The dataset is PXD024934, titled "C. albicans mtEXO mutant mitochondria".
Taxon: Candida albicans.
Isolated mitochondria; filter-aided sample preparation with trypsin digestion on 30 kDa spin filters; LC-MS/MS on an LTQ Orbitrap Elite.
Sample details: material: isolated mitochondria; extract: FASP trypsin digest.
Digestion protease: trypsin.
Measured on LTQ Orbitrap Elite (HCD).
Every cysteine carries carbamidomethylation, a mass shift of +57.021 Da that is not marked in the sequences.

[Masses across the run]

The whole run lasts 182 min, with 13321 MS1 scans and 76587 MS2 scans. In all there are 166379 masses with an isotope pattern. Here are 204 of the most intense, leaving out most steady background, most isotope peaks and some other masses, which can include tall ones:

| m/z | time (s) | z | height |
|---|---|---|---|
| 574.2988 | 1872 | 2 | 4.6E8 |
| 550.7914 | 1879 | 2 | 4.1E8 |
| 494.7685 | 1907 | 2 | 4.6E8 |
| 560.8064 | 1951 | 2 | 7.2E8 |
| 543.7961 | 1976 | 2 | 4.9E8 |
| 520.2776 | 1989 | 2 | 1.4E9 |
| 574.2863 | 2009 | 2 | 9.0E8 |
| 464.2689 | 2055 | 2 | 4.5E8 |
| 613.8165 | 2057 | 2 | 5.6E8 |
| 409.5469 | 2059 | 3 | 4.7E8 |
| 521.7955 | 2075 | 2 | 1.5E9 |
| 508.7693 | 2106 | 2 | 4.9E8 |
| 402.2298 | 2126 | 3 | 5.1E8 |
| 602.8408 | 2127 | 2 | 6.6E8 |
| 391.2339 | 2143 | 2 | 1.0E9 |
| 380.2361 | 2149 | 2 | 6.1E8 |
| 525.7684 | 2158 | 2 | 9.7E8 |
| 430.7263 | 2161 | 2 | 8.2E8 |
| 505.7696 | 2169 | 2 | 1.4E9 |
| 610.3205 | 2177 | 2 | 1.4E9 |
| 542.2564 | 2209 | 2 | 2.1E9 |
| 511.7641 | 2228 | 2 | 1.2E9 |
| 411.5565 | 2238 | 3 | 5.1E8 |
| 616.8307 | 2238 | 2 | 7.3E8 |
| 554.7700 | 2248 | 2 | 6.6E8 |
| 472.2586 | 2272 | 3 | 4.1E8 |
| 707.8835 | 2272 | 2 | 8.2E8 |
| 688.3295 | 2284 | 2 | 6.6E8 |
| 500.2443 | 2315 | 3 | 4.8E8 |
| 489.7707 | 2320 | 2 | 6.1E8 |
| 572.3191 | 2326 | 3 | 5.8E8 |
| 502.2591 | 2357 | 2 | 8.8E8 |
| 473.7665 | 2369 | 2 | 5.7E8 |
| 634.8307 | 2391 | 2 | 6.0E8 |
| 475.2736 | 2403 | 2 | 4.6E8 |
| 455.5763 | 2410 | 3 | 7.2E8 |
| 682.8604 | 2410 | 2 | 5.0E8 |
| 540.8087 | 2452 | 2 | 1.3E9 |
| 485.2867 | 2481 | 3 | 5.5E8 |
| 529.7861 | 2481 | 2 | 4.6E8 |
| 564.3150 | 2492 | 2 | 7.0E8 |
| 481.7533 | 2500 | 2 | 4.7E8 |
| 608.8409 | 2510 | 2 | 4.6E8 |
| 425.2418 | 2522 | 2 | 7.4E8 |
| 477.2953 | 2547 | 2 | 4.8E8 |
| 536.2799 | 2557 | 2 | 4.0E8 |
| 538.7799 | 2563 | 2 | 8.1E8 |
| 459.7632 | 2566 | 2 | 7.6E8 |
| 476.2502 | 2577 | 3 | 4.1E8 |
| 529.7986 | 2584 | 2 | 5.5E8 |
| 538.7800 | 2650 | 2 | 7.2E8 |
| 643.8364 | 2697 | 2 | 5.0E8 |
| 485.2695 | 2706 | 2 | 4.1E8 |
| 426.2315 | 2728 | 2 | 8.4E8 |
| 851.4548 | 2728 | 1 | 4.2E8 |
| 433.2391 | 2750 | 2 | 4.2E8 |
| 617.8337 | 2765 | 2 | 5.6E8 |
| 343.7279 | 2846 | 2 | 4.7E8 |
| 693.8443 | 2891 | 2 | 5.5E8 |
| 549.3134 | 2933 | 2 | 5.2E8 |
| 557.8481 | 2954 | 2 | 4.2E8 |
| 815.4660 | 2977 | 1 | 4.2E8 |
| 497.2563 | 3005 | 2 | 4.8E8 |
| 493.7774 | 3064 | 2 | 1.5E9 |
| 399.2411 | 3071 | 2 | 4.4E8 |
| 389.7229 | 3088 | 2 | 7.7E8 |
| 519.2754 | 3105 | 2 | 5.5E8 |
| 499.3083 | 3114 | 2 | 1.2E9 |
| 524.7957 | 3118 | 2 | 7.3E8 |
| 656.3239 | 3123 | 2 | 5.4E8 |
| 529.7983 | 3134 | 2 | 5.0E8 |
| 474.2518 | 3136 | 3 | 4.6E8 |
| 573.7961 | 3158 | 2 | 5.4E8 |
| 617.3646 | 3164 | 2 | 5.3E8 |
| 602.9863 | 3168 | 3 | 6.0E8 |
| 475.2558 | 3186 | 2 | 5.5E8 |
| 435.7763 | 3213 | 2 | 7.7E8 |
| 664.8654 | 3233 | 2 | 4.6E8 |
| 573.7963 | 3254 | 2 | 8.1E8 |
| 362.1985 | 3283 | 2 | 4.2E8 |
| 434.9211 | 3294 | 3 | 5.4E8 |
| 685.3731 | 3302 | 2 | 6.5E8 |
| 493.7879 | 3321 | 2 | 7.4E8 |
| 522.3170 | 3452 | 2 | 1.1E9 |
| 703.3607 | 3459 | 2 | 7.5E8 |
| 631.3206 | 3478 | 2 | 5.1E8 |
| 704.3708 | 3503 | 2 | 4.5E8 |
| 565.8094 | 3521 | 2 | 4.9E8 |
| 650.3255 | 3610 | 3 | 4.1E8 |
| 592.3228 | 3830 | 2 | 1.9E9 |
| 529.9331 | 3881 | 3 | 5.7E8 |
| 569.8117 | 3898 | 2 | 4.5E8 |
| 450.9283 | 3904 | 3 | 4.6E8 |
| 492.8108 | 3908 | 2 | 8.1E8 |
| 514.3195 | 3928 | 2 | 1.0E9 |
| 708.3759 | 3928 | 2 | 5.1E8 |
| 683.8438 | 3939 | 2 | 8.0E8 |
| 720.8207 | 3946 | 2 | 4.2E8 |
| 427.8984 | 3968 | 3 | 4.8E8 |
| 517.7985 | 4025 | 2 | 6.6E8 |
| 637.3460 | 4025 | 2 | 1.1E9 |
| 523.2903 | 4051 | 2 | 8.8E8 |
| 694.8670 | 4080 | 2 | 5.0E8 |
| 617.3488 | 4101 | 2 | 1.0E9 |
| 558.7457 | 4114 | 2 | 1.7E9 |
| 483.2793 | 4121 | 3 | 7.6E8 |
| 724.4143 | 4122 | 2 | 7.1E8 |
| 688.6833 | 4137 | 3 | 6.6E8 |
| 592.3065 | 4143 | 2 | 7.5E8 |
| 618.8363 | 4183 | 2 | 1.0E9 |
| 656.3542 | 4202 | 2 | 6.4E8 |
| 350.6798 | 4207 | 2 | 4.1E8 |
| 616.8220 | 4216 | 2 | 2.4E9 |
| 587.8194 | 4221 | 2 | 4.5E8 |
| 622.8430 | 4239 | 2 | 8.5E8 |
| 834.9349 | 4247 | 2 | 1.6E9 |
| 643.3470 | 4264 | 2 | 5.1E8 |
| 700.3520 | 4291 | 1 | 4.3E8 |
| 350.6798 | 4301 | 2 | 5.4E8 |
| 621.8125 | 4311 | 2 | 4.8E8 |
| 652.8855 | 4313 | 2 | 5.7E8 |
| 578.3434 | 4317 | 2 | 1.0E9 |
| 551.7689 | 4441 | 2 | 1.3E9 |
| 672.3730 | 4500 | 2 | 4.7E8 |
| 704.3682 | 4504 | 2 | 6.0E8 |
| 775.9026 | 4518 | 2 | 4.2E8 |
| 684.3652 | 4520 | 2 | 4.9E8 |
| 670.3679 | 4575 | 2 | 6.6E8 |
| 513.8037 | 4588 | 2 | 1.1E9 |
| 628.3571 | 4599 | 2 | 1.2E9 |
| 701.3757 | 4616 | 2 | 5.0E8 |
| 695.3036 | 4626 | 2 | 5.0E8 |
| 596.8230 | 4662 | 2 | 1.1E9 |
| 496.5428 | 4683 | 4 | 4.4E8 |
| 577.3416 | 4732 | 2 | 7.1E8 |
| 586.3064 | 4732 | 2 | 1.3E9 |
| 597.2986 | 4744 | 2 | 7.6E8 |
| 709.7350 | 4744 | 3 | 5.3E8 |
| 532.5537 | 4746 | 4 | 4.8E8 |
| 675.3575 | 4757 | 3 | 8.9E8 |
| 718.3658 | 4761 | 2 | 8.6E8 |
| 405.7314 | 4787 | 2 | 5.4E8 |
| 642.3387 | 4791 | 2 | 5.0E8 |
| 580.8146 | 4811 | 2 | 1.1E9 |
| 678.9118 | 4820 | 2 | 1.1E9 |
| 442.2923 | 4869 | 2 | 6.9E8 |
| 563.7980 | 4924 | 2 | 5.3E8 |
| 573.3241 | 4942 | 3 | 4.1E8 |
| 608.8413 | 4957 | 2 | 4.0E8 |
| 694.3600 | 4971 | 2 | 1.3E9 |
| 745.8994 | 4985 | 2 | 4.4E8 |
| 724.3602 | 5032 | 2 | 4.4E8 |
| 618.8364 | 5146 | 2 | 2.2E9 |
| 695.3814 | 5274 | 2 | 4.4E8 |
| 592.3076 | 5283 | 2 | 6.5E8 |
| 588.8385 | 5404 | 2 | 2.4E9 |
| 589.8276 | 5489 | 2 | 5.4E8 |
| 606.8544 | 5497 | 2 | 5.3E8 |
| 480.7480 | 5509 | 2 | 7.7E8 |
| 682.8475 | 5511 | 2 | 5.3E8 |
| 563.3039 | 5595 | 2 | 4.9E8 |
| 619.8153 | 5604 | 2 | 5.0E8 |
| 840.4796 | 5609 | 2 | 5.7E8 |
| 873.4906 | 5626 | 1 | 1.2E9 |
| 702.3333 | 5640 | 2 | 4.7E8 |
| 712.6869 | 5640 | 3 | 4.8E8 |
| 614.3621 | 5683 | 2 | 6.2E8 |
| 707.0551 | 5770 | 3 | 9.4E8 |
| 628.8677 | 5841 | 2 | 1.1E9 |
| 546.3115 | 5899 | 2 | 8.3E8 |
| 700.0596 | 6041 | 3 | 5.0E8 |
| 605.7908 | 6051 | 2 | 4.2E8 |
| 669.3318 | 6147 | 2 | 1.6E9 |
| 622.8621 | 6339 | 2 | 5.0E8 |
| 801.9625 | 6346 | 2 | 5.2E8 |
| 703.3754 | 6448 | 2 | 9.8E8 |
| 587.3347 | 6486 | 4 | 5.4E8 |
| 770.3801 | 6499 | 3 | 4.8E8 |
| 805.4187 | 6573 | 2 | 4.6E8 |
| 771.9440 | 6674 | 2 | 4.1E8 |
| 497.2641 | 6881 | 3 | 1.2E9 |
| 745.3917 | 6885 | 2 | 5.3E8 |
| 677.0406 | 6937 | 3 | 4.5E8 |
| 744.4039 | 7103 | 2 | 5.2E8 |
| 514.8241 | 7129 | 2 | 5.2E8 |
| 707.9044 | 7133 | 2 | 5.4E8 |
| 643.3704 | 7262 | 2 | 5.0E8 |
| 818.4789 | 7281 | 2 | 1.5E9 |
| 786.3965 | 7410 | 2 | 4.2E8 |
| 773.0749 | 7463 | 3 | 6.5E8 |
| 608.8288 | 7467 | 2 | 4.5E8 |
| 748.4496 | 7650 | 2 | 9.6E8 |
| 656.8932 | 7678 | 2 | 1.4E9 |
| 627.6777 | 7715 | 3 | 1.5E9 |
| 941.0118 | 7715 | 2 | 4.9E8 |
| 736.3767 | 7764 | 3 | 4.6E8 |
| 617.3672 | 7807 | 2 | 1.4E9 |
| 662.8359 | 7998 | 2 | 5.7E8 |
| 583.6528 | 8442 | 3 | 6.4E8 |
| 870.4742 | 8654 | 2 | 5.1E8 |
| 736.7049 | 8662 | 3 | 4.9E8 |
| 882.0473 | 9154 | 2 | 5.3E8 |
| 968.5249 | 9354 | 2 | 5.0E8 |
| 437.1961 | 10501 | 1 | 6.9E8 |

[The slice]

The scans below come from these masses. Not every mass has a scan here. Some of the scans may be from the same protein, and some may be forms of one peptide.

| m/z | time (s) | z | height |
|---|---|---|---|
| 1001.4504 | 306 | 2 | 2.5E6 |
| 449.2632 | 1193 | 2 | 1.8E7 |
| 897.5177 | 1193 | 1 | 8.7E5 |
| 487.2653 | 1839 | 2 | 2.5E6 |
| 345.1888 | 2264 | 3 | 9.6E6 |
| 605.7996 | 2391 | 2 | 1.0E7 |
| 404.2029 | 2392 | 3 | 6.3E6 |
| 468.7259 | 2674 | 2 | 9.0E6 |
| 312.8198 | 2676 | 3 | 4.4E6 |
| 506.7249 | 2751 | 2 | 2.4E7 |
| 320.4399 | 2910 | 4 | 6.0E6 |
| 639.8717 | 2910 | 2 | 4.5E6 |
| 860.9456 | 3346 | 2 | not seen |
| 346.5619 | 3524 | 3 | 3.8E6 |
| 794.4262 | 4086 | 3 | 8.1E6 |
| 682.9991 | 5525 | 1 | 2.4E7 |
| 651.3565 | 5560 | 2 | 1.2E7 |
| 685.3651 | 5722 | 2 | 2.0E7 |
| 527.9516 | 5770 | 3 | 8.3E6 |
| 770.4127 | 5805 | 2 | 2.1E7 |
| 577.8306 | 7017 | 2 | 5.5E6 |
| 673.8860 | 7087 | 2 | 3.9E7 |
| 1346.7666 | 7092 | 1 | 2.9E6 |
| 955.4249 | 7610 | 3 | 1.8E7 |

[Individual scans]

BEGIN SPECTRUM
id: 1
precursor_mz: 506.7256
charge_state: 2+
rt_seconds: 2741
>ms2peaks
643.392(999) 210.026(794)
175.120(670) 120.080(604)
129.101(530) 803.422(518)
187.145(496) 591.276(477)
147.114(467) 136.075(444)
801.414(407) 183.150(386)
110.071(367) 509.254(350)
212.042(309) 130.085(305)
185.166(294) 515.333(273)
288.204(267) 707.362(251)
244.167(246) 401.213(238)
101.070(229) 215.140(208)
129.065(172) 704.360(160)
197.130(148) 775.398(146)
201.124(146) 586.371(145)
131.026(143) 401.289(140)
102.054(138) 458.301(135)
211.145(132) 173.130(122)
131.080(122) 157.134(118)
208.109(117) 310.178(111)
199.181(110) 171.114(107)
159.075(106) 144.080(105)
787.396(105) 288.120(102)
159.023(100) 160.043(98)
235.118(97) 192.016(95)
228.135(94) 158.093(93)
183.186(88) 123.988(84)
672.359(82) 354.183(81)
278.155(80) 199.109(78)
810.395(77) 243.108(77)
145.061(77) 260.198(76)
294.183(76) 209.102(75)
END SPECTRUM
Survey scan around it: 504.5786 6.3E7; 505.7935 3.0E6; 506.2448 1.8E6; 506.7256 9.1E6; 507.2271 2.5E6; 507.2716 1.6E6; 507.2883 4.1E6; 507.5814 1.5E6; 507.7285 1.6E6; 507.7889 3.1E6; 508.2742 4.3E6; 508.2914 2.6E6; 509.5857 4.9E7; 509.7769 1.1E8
Best match: no reliable match

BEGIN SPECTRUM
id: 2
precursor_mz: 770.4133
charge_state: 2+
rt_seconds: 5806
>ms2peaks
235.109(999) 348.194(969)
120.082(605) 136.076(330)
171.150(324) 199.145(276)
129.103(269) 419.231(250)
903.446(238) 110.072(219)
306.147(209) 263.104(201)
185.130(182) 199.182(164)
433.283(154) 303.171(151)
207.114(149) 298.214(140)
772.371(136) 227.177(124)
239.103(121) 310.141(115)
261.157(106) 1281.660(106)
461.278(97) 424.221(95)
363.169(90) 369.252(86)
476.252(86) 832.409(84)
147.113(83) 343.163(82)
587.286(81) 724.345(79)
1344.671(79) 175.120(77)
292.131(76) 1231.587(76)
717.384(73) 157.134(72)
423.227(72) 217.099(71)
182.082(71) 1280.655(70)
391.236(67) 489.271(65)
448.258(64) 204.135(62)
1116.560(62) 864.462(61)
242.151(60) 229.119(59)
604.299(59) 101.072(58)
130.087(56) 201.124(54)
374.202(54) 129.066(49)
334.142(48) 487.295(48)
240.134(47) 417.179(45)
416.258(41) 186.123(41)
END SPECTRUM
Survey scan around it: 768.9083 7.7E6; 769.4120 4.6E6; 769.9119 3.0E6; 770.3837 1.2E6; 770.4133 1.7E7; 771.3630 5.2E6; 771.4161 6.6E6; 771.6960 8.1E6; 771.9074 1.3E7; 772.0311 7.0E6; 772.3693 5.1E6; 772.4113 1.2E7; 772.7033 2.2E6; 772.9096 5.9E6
Best match: KQSESLGSIIFGDR at M+3
Conf.: likely, 75%
Runners-up: SFARMNKLMVTNK (long shot, 10%); other (long shot, 15%)
More than one peptide fits the precursor and some of the fragments.
Annotation for the first candidate: 175.120 = y1, 864.462 = y8, 489.271 = y9++, 1280.655 = y12, 424.221 = y8-NH3++, 240.134 = b2-NH3, 1344.671 = b13-H2O, 101.072 = imm(Q), 120.082 = imm(F), 1281.660 = y12 isotope

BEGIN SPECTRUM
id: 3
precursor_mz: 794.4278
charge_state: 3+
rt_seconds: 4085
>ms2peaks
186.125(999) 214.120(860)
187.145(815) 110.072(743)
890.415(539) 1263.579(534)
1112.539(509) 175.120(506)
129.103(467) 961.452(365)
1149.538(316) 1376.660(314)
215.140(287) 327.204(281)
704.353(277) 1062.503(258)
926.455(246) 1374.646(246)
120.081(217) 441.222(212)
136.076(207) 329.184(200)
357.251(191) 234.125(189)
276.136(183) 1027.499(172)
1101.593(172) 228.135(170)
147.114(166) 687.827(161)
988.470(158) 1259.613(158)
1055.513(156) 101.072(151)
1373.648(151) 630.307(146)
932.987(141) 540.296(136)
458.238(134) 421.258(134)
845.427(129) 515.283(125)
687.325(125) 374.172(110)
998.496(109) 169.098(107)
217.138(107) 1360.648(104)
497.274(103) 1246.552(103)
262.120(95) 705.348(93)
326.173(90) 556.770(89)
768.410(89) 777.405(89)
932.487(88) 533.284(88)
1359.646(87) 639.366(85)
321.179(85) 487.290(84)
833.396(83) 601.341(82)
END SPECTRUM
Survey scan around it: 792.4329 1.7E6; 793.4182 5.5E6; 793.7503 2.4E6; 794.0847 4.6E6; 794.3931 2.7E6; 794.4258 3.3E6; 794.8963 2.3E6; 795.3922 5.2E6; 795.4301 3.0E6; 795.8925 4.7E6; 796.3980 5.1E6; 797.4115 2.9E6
Best match: KGDTIPLYVNHLTPSFHHSSK at M+3
Conf.: very likely, 85%
Runners-up: other (long shot, 15%)
Annotation: 147.114 = y1, 321.179 = y3, 458.238 = y4, 926.455 = y8, 1027.499 = y9, 932.487 = y16++, 186.125 = b2, 515.283 = b5, 1101.593 = b10, 129.103 = y1-H2O, 1374.646 = y12-NH3, 687.827 = y12-NH3++, 169.098 = b2-NH3, 497.274 = b5-H2O, 487.290 = a5, 110.072 = imm(H), 120.081 = imm(F), 136.076 = imm(Y), 932.987 = y16++ isotope

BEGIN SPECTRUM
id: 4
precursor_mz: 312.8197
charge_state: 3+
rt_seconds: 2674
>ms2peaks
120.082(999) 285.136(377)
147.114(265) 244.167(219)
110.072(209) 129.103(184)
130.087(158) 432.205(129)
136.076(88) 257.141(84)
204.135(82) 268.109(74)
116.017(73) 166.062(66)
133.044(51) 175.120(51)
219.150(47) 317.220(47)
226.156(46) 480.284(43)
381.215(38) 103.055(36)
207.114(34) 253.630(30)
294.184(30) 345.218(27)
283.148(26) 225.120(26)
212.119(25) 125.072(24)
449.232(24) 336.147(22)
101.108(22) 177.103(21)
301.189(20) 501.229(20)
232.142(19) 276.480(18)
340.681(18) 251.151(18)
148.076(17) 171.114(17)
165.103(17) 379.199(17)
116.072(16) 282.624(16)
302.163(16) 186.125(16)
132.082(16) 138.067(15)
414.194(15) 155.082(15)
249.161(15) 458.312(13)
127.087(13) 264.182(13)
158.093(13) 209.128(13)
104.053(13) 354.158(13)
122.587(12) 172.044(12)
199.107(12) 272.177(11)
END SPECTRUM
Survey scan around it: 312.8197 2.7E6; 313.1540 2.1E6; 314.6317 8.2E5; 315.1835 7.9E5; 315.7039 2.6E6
Best match: FHFCTPK
Conf.: near certain, 98%
Annotation: 147.114 = y1, 244.167 = y2, 122.587 = y2++, 345.218 = y3, 285.136 = b2, 432.205 = b3, 129.103 = y1-H2O, 130.087 = y1-NH3, 226.156 = y2-H2O, 414.194 = b3-H2O, 257.141 = a2, 171.114 = TP-CO internal, 199.107 = TP internal, 101.108 = imm(K), 110.072 = imm(H), 120.082 = imm(F), 133.044 = imm(C(cam))

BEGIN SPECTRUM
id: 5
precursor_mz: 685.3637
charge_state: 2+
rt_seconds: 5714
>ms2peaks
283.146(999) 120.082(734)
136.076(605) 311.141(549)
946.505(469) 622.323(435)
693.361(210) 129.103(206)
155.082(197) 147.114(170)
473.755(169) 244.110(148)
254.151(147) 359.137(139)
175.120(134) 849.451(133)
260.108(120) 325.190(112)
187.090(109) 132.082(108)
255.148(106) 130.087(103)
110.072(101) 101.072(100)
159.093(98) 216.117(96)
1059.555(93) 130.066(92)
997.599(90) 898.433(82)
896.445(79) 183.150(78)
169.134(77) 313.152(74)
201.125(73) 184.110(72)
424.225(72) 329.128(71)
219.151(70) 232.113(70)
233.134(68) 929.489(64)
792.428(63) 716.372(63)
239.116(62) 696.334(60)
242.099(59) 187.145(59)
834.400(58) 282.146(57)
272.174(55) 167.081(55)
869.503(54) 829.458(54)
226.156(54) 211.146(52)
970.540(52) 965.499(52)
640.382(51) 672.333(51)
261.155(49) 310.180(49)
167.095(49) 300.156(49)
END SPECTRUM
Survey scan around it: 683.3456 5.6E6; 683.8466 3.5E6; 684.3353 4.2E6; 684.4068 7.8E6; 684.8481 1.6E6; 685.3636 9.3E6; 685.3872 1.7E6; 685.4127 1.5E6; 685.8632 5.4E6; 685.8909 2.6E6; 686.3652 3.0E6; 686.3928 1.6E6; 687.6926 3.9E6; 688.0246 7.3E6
Best match: FYLPGVAPTNYK
Conf.: near certain, 99%
Annotation: 147.114 = y1, 310.180 = y2, 622.323 = y5, 693.361 = y6, 792.428 = y7, 849.451 = y8, 473.755 = y9++, 311.141 = b2, 424.225 = b3, 946.505 = b9, 129.103 = y1-H2O, 130.087 = y1-NH3, 283.146 = a2, 155.082 = PG internal, 183.150 = LP-CO internal, 211.146 = LP internal, 254.151 = PGV internal, 313.152 = PTN internal, 325.190 = PGVA internal, 120.082 = imm(F), 136.076 = imm(Y)

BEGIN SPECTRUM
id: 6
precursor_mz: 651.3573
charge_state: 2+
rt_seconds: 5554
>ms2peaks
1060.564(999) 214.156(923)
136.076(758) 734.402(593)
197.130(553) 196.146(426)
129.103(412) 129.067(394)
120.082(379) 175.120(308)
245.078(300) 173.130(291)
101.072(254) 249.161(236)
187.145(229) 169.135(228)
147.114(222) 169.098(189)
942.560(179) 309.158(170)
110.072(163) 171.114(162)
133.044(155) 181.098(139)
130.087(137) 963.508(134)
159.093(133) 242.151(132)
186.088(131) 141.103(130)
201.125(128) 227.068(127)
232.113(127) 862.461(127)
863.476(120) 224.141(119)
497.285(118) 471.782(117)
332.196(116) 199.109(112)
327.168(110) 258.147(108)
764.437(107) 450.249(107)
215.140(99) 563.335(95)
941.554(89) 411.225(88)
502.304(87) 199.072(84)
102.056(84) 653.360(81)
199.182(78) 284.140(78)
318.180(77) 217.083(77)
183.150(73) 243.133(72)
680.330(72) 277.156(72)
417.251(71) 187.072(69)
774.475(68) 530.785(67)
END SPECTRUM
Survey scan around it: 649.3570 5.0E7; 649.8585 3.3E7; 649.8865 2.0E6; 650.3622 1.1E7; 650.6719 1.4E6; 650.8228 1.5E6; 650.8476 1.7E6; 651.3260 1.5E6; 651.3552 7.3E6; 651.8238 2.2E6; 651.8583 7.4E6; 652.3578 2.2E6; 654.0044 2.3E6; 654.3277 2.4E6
Best match: QIPTQPWYLR
Conf.: near certain, 99%
Annotation: 175.120 = y1, 734.402 = y5, 862.461 = y6, 963.508 = y7, 1060.564 = y8, 530.785 = y8++, 242.151 = b2, 224.141 = b2-H2O, 101.072 = a1, 214.156 = a2, 309.158 = PTQ-H2O internal, 327.168 = PTQ internal, 136.076 = imm(Y), 159.093 = imm(W)

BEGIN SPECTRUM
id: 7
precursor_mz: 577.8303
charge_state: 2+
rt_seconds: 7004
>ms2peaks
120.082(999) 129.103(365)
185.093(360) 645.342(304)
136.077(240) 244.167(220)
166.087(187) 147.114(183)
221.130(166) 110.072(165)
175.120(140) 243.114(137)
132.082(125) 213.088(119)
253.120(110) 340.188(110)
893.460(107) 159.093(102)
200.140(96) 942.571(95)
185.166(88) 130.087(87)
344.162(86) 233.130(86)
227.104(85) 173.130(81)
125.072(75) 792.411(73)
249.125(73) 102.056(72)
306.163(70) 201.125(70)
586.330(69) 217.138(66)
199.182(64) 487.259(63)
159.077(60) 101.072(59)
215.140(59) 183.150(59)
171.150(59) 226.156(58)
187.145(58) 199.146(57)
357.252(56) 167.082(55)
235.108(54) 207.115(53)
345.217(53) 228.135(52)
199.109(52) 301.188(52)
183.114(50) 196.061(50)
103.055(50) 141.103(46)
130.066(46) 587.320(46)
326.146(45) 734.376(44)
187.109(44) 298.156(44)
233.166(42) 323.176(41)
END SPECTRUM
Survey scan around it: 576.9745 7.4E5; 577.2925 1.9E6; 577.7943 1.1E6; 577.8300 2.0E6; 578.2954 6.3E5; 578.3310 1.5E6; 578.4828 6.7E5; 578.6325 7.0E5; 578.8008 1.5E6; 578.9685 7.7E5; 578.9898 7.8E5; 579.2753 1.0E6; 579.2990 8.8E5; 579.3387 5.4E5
Best match: DPPELFVLPK
Conf.: very likely, 90%
Annotation: 147.114 = y1, 244.167 = y2, 357.252 = y3, 942.571 = y8, 213.088 = b2, 129.103 = y1-H2O, 130.087 = y1-NH3, 226.156 = y2-H2O, 185.093 = a2, 340.188 = PEL internal, 487.259 = PELF internal, 586.330 = PELFV internal, 102.056 = imm(E), 120.082 = imm(F)

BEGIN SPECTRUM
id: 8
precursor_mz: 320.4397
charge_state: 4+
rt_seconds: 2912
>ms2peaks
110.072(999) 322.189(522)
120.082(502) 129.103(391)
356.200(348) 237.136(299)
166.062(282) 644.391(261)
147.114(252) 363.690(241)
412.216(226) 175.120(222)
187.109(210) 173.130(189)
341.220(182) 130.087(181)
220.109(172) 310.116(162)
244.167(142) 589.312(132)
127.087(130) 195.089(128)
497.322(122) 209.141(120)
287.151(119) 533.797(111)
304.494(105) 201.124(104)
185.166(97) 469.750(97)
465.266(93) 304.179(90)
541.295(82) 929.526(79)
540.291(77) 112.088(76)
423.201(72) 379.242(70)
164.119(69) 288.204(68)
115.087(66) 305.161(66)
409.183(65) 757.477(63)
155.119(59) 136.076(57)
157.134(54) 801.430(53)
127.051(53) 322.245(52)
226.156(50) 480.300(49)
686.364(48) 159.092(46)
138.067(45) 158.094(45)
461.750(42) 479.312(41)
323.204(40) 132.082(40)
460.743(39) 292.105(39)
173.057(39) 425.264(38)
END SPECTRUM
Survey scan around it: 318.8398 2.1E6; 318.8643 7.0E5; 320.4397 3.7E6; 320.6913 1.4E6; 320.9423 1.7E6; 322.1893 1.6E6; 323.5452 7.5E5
Best match: LVHGDIFRPPK
Conf.: near certain, 99%
Annotation: 147.114 = y1, 244.167 = y2, 341.220 = y3, 497.322 = y4, 644.391 = y5, 757.477 = y6, 379.242 = y6++, 929.526 = y8, 465.266 = y8++, 533.797 = y9++, 356.200 = y9+++, 129.103 = y1-H2O, 130.087 = y1-NH3, 226.156 = y2-H2O, 479.312 = y4-H2O, 480.300 = y4-NH3, 185.166 = a2, 310.116 = HGD internal, 409.183 = VHGD internal, 423.201 = HGDI internal, 110.072 = imm(H), 112.088 = imm(R-NH3), 120.082 = imm(F)

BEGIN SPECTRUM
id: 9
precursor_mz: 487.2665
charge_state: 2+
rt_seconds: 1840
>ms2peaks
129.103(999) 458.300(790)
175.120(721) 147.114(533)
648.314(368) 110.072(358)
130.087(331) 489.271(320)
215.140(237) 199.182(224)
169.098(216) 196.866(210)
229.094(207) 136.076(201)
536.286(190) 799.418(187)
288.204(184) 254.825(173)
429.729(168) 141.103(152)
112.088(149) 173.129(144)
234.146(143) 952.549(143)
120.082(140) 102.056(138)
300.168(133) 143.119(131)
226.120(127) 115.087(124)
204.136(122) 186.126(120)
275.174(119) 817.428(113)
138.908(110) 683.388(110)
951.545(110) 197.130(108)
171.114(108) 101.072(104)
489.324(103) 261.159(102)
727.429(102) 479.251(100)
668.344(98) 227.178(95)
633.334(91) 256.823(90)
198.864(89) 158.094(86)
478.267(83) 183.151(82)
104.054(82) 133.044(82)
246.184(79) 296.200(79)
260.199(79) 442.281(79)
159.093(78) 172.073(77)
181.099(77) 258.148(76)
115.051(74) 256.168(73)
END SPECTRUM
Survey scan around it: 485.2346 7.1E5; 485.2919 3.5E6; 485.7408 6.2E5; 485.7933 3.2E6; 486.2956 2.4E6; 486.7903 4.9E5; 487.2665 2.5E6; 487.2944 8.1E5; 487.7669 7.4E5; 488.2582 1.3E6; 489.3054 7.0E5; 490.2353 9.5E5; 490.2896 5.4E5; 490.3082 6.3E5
Best match: not identified

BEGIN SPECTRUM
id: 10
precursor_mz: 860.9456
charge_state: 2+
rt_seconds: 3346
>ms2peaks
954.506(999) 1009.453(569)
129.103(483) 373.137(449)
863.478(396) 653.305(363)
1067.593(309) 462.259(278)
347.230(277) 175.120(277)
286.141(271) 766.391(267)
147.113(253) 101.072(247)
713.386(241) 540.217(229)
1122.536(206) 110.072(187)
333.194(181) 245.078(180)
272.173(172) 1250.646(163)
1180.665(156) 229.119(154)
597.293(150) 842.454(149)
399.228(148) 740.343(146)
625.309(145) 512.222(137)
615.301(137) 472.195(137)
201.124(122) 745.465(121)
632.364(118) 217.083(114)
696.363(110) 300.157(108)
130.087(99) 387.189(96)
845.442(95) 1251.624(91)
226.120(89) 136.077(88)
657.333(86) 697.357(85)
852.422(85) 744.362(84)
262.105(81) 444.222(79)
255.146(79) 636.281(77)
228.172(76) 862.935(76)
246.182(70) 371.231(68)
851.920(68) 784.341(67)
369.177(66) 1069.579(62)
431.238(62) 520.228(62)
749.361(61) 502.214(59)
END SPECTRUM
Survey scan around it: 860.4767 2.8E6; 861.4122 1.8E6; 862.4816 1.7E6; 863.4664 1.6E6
Best match: SNSNHLIPLSPEQQR at M+1
Conf.: near certain, 99%
Annotation: 175.120 = y1, 431.238 = y3, 657.333 = y5, 744.362 = y6, 954.506 = y8, 1067.593 = y9, 1180.665 = y10, 540.217 = b5, 653.305 = b6, 766.391 = b7, 636.281 = b6-NH3, 749.361 = b7-NH3, 845.442 = b8-H2O, 512.222 = a5, 625.309 = a6, 851.920 = precursor-NH3++, 101.072 = imm(Q), 110.072 = imm(H), 852.422 = precursor-NH3++ isotope

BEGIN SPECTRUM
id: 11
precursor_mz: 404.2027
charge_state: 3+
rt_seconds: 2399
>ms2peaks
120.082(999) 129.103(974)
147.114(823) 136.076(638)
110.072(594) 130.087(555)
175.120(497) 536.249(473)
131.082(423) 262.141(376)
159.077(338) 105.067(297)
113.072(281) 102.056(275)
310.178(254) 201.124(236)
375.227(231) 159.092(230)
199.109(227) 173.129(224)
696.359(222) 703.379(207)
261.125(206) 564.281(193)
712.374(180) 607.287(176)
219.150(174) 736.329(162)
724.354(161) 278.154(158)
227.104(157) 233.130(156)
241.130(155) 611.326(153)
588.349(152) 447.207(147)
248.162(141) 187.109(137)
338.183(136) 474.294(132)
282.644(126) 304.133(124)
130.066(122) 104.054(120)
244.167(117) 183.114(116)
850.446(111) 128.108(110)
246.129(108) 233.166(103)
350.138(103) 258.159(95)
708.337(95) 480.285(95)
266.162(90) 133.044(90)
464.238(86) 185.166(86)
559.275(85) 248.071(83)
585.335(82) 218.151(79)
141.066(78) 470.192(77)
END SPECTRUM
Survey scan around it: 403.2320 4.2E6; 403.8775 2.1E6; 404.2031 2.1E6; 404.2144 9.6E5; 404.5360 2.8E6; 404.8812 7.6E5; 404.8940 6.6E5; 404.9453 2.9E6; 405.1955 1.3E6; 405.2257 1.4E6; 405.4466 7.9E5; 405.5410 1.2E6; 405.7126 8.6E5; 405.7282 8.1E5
Best match: SCLFDSTRPK
Conf.: very likely, 85%
Runners-up: other (long shot, 15%)
Annotation: 147.114 = y1, 244.167 = y2, 588.349 = y5, 703.379 = y6, 850.446 = y7, 248.071 = b2, 129.103 = y1-H2O, 130.087 = y1-NH3, 350.138 = FDS internal, 120.082 = imm(F), 133.044 = imm(C(cam))

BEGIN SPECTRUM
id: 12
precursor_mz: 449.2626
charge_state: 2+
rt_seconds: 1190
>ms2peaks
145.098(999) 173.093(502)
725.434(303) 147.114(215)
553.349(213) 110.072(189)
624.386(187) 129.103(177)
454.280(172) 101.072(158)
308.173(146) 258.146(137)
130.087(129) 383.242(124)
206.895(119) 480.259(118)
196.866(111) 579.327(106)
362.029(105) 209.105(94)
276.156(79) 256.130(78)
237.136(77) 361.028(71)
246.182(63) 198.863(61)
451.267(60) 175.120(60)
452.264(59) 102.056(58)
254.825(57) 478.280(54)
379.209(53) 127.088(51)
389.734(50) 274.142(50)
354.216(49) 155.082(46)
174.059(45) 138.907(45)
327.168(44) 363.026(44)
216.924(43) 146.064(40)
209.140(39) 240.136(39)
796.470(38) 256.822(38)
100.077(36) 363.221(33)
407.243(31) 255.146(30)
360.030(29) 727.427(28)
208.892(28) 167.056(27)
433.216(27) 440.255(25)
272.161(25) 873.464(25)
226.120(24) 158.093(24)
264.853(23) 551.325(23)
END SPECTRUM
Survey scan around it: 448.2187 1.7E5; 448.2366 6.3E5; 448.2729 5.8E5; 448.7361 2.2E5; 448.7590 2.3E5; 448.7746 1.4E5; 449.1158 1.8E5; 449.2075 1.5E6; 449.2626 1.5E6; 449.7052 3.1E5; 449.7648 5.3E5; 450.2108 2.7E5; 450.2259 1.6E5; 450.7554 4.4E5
Best match: TATAVAHVK
Conf.: near certain, 99%
Annotation: 147.114 = y1, 246.182 = y2, 383.242 = y3, 454.280 = y4, 553.349 = y5, 624.386 = y6, 725.434 = y7, 363.221 = y7++, 796.470 = y8, 173.093 = b2, 274.142 = b3, 129.103 = y1-H2O, 130.087 = y1-NH3, 354.216 = y7-H2O++, 389.734 = y8-H2O++, 155.082 = b2-H2O, 256.130 = b3-H2O, 327.168 = b4-H2O, 145.098 = a2, 440.255 = precursor-H2O++, 209.105 = AH internal, 209.140 = HV-CO internal, 237.136 = HV internal, 272.161 = TAV internal, 308.173 = VAH internal, 379.209 = AVAH internal, 407.243 = VAHV internal, 110.072 = imm(H)

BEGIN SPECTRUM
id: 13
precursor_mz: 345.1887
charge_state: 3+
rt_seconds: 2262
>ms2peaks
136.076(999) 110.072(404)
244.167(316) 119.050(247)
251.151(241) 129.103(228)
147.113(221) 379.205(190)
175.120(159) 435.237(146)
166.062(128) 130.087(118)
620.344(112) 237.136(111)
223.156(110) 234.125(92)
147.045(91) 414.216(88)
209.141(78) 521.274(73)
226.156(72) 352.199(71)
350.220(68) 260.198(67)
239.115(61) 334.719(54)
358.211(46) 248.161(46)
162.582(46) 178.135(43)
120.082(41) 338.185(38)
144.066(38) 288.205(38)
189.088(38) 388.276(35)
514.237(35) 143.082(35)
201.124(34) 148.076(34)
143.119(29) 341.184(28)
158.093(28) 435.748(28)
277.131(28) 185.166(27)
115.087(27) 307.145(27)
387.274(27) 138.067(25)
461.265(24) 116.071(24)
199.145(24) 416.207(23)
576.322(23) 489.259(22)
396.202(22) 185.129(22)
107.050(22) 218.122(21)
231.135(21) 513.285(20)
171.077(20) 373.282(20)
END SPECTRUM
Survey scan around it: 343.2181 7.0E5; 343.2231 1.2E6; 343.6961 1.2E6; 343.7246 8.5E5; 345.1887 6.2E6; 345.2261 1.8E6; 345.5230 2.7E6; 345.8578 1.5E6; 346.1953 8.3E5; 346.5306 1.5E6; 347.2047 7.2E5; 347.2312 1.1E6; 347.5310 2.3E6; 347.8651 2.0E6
Best match: YLHVYNPK
Conf.: near certain, 99%
Annotation: 147.113 = y1, 244.167 = y2, 358.211 = y3, 521.274 = y4, 620.344 = y5, 379.205 = y6++, 435.748 = y7++, 414.216 = b3, 513.285 = b4, 129.103 = y1-H2O, 130.087 = y1-NH3, 226.156 = y2-H2O, 341.184 = y3-NH3, 396.202 = b3-H2O, 209.141 = HV-CO internal, 223.156 = LH-CO internal, 237.136 = HV internal, 251.151 = LH internal, 350.220 = LHV internal, 110.072 = imm(H), 136.076 = imm(Y)

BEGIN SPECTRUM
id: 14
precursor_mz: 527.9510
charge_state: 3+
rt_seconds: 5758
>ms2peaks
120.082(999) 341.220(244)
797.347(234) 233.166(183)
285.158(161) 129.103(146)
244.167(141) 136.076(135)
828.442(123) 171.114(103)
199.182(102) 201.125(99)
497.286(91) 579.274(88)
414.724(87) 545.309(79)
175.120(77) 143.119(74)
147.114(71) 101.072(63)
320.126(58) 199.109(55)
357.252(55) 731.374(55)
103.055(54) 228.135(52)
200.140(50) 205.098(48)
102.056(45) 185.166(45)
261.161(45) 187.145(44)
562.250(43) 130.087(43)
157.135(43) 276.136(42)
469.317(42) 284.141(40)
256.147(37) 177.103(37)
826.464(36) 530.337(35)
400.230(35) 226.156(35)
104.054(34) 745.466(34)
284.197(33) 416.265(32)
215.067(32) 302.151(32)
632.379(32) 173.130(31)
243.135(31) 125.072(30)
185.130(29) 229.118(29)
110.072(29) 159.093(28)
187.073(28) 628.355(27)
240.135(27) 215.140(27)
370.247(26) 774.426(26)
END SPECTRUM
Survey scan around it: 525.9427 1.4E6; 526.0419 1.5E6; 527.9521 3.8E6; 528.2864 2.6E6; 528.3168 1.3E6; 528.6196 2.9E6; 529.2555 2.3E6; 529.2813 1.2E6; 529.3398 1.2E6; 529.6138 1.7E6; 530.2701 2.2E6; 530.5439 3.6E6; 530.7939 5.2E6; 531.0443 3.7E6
Best match: FGDIEFQYIKPPK
Conf.: near certain, 99%
Annotation: 147.114 = y1, 244.167 = y2, 341.220 = y3, 171.114 = y3++, 469.317 = y4, 745.466 = y6, 205.098 = b2, 320.126 = b3, 562.250 = b5, 129.103 = y1-H2O, 130.087 = y1-NH3, 226.156 = y2-H2O, 177.103 = a2, 201.125 = DI-CO internal, 215.140 = IE-CO internal, 229.118 = DI internal, 243.135 = IE internal, 276.136 = FQ internal, 101.072 = imm(Q), 102.056 = imm(E), 120.082 = imm(F), 136.076 = imm(Y)

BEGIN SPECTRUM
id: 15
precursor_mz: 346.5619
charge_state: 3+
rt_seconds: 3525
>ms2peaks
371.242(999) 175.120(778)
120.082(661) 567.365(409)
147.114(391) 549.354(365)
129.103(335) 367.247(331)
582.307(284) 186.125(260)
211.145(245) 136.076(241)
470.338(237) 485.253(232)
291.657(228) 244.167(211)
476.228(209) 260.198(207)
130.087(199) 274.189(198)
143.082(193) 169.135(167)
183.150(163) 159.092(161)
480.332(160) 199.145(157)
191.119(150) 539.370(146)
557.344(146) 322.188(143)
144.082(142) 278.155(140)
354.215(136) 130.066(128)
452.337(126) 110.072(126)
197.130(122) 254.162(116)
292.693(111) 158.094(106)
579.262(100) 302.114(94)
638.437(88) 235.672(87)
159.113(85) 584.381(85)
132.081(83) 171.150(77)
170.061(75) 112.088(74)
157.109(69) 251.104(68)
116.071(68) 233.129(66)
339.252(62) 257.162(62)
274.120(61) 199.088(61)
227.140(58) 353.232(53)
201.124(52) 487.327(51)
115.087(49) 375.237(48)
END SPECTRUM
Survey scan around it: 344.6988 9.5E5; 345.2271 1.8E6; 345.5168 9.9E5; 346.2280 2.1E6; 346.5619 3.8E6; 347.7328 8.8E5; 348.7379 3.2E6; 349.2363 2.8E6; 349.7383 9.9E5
Best match: RPLLSVPVR at M+1
Conf.: near certain, 99%
Annotation: 175.120 = y1, 274.189 = y2, 371.242 = y3, 186.125 = y3++, 557.344 = y5, 254.162 = b2, 367.247 = b3, 480.332 = b4, 567.365 = b5, 157.109 = y1-H2O, 158.094 = y1-NH3, 257.162 = y2-NH3, 353.232 = y3-H2O, 354.215 = y3-NH3, 549.354 = b5-H2O, 339.252 = a3, 452.337 = a4, 539.370 = a5, 112.088 = imm(R-NH3)

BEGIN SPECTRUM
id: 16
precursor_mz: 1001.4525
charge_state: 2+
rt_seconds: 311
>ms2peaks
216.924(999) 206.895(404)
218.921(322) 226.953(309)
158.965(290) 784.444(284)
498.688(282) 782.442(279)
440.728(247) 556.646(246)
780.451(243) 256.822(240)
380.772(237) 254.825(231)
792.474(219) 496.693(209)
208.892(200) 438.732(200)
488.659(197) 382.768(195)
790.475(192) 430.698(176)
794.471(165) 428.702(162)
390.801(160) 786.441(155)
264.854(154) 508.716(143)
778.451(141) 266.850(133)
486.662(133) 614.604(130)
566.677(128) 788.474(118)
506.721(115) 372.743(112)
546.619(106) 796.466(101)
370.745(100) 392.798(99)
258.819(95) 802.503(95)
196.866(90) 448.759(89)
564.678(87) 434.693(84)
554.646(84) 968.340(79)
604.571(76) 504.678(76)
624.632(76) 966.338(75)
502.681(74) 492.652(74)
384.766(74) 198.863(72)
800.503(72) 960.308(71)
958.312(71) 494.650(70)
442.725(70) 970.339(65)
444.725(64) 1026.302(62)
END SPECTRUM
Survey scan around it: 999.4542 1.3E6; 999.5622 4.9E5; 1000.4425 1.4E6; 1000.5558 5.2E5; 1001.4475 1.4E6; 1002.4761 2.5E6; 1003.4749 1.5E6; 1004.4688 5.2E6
Best match: no reliable match

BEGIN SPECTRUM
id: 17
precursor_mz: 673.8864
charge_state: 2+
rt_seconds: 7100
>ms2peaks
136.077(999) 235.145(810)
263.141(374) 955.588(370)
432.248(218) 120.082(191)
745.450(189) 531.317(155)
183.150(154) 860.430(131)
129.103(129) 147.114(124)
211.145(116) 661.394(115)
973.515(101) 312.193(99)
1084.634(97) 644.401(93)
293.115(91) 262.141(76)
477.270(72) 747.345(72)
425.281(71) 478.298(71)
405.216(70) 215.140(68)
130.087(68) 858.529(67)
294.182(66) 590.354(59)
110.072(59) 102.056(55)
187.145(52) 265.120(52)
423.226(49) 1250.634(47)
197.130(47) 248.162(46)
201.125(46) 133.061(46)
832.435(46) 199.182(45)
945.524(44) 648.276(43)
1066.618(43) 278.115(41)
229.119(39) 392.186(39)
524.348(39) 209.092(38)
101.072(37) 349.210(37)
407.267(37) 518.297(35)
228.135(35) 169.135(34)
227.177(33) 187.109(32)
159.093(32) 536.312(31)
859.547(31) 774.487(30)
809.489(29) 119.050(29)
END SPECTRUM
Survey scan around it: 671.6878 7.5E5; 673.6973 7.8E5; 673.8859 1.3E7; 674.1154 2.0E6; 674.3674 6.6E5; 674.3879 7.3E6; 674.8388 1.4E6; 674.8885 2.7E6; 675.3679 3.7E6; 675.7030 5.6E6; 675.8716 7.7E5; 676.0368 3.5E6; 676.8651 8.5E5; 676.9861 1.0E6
Best match: VYEPLTLVGLDK
Conf.: near certain, 99%
Annotation: 147.114 = y1, 262.141 = y2, 432.248 = y4, 531.317 = y5, 644.401 = y6, 745.450 = y7, 858.529 = y8, 955.588 = y9, 478.298 = y9++, 1084.634 = y10, 263.141 = b2, 392.186 = b3, 129.103 = y1-H2O, 130.087 = y1-NH3, 1066.618 = y10-H2O, 235.145 = a2, 183.150 = PL-CO internal, 187.145 = LT-CO internal, 197.130 = LT-H2O internal, 201.125 = LD-CO internal, 211.145 = PL internal, 215.140 = LT internal, 229.119 = LD internal, 265.120 = YE-CO internal, 293.115 = YE internal, 294.182 = PLT-H2O internal, 312.193 = PLT internal, 425.281 = PLTL internal, 524.348 = PLTLV internal, 102.056 = imm(E), 136.077 = imm(Y)

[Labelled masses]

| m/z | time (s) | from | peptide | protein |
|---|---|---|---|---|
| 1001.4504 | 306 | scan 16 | unassigned | - |
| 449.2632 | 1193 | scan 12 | TATAVAHVK | RPS16A |
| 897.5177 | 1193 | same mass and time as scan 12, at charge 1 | TATAVAHVK | RPS16A |
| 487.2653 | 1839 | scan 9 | unassigned | - |
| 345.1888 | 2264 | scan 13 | YLHVYNPK | EMP70 |
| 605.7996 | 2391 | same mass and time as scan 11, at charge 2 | SCLFDSTRPK | Uncharacterized protein (A0A1D8PEG9) |
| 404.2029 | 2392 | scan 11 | SCLFDSTRPK | Uncharacterized protein (A0A1D8PEG9) |
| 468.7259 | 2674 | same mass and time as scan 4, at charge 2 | FHFCTPK | EMP70 |
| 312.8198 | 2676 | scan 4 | FHFCTPK | EMP70 |
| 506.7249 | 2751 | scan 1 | unassigned | - |
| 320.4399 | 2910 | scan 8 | LVHGDIFRPPK | EMP70 |
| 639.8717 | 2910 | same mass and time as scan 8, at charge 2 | LVHGDIFRPPK | EMP70 |
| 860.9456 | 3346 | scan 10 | SNSNHLIPLSPEQQR at M+1 | Uncharacterized protein (A0A1D8PEG9) |
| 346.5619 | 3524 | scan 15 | RPLLSVPVR at M+1 | EMP70 |
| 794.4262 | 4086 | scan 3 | KGDTIPLYVNHLTPSFHHSSK at M+3 | EMP70 |
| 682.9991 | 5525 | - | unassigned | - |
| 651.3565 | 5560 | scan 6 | QIPTQPWYLR | EMP70 |
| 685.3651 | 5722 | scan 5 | FYLPGVAPTNYK | EMP70 |
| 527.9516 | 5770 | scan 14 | FGDIEFQYIKPPK | Uncharacterized protein (A0A1D8PEG9) |
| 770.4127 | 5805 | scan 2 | KQSESLGSIIFGDR at M+3 (uncertain) | EMP70, if the peptide is right |
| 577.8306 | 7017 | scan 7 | DPPELFVLPK | Uncharacterized protein (A0A1D8PEG9) |
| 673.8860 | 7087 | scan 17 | VYEPLTLVGLDK | RPS16A |
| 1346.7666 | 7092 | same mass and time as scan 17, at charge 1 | VYEPLTLVGLDK | RPS16A |
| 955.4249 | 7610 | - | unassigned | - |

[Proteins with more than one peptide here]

- Scans 3, 4, 5, 6, 8, 13 and 15: 7 peptides of Transmembrane 9 superfamily member (EMP70, Q5AF62). These scans cover residues 19-51, 69-75, 259-266, 318-328, 463-471 and 478-487 of its 630 residues. Scan 2 may belong here too.
- Scans 7, 10, 11 and 14: 4 peptides of Uncharacterized protein (CAALFM_C108900WA, A0A1D8PEG9). These scans cover residues 33-47, 73-85, 464-473 and 523-532 of its 558 residues.
- Scans 12 and 17: 2 peptides of Small ribosomal subunit protein uS9 (RPS16A, A0A1D8PCW6). These scans cover residues 14-22 and 47-58 of its 142 residues.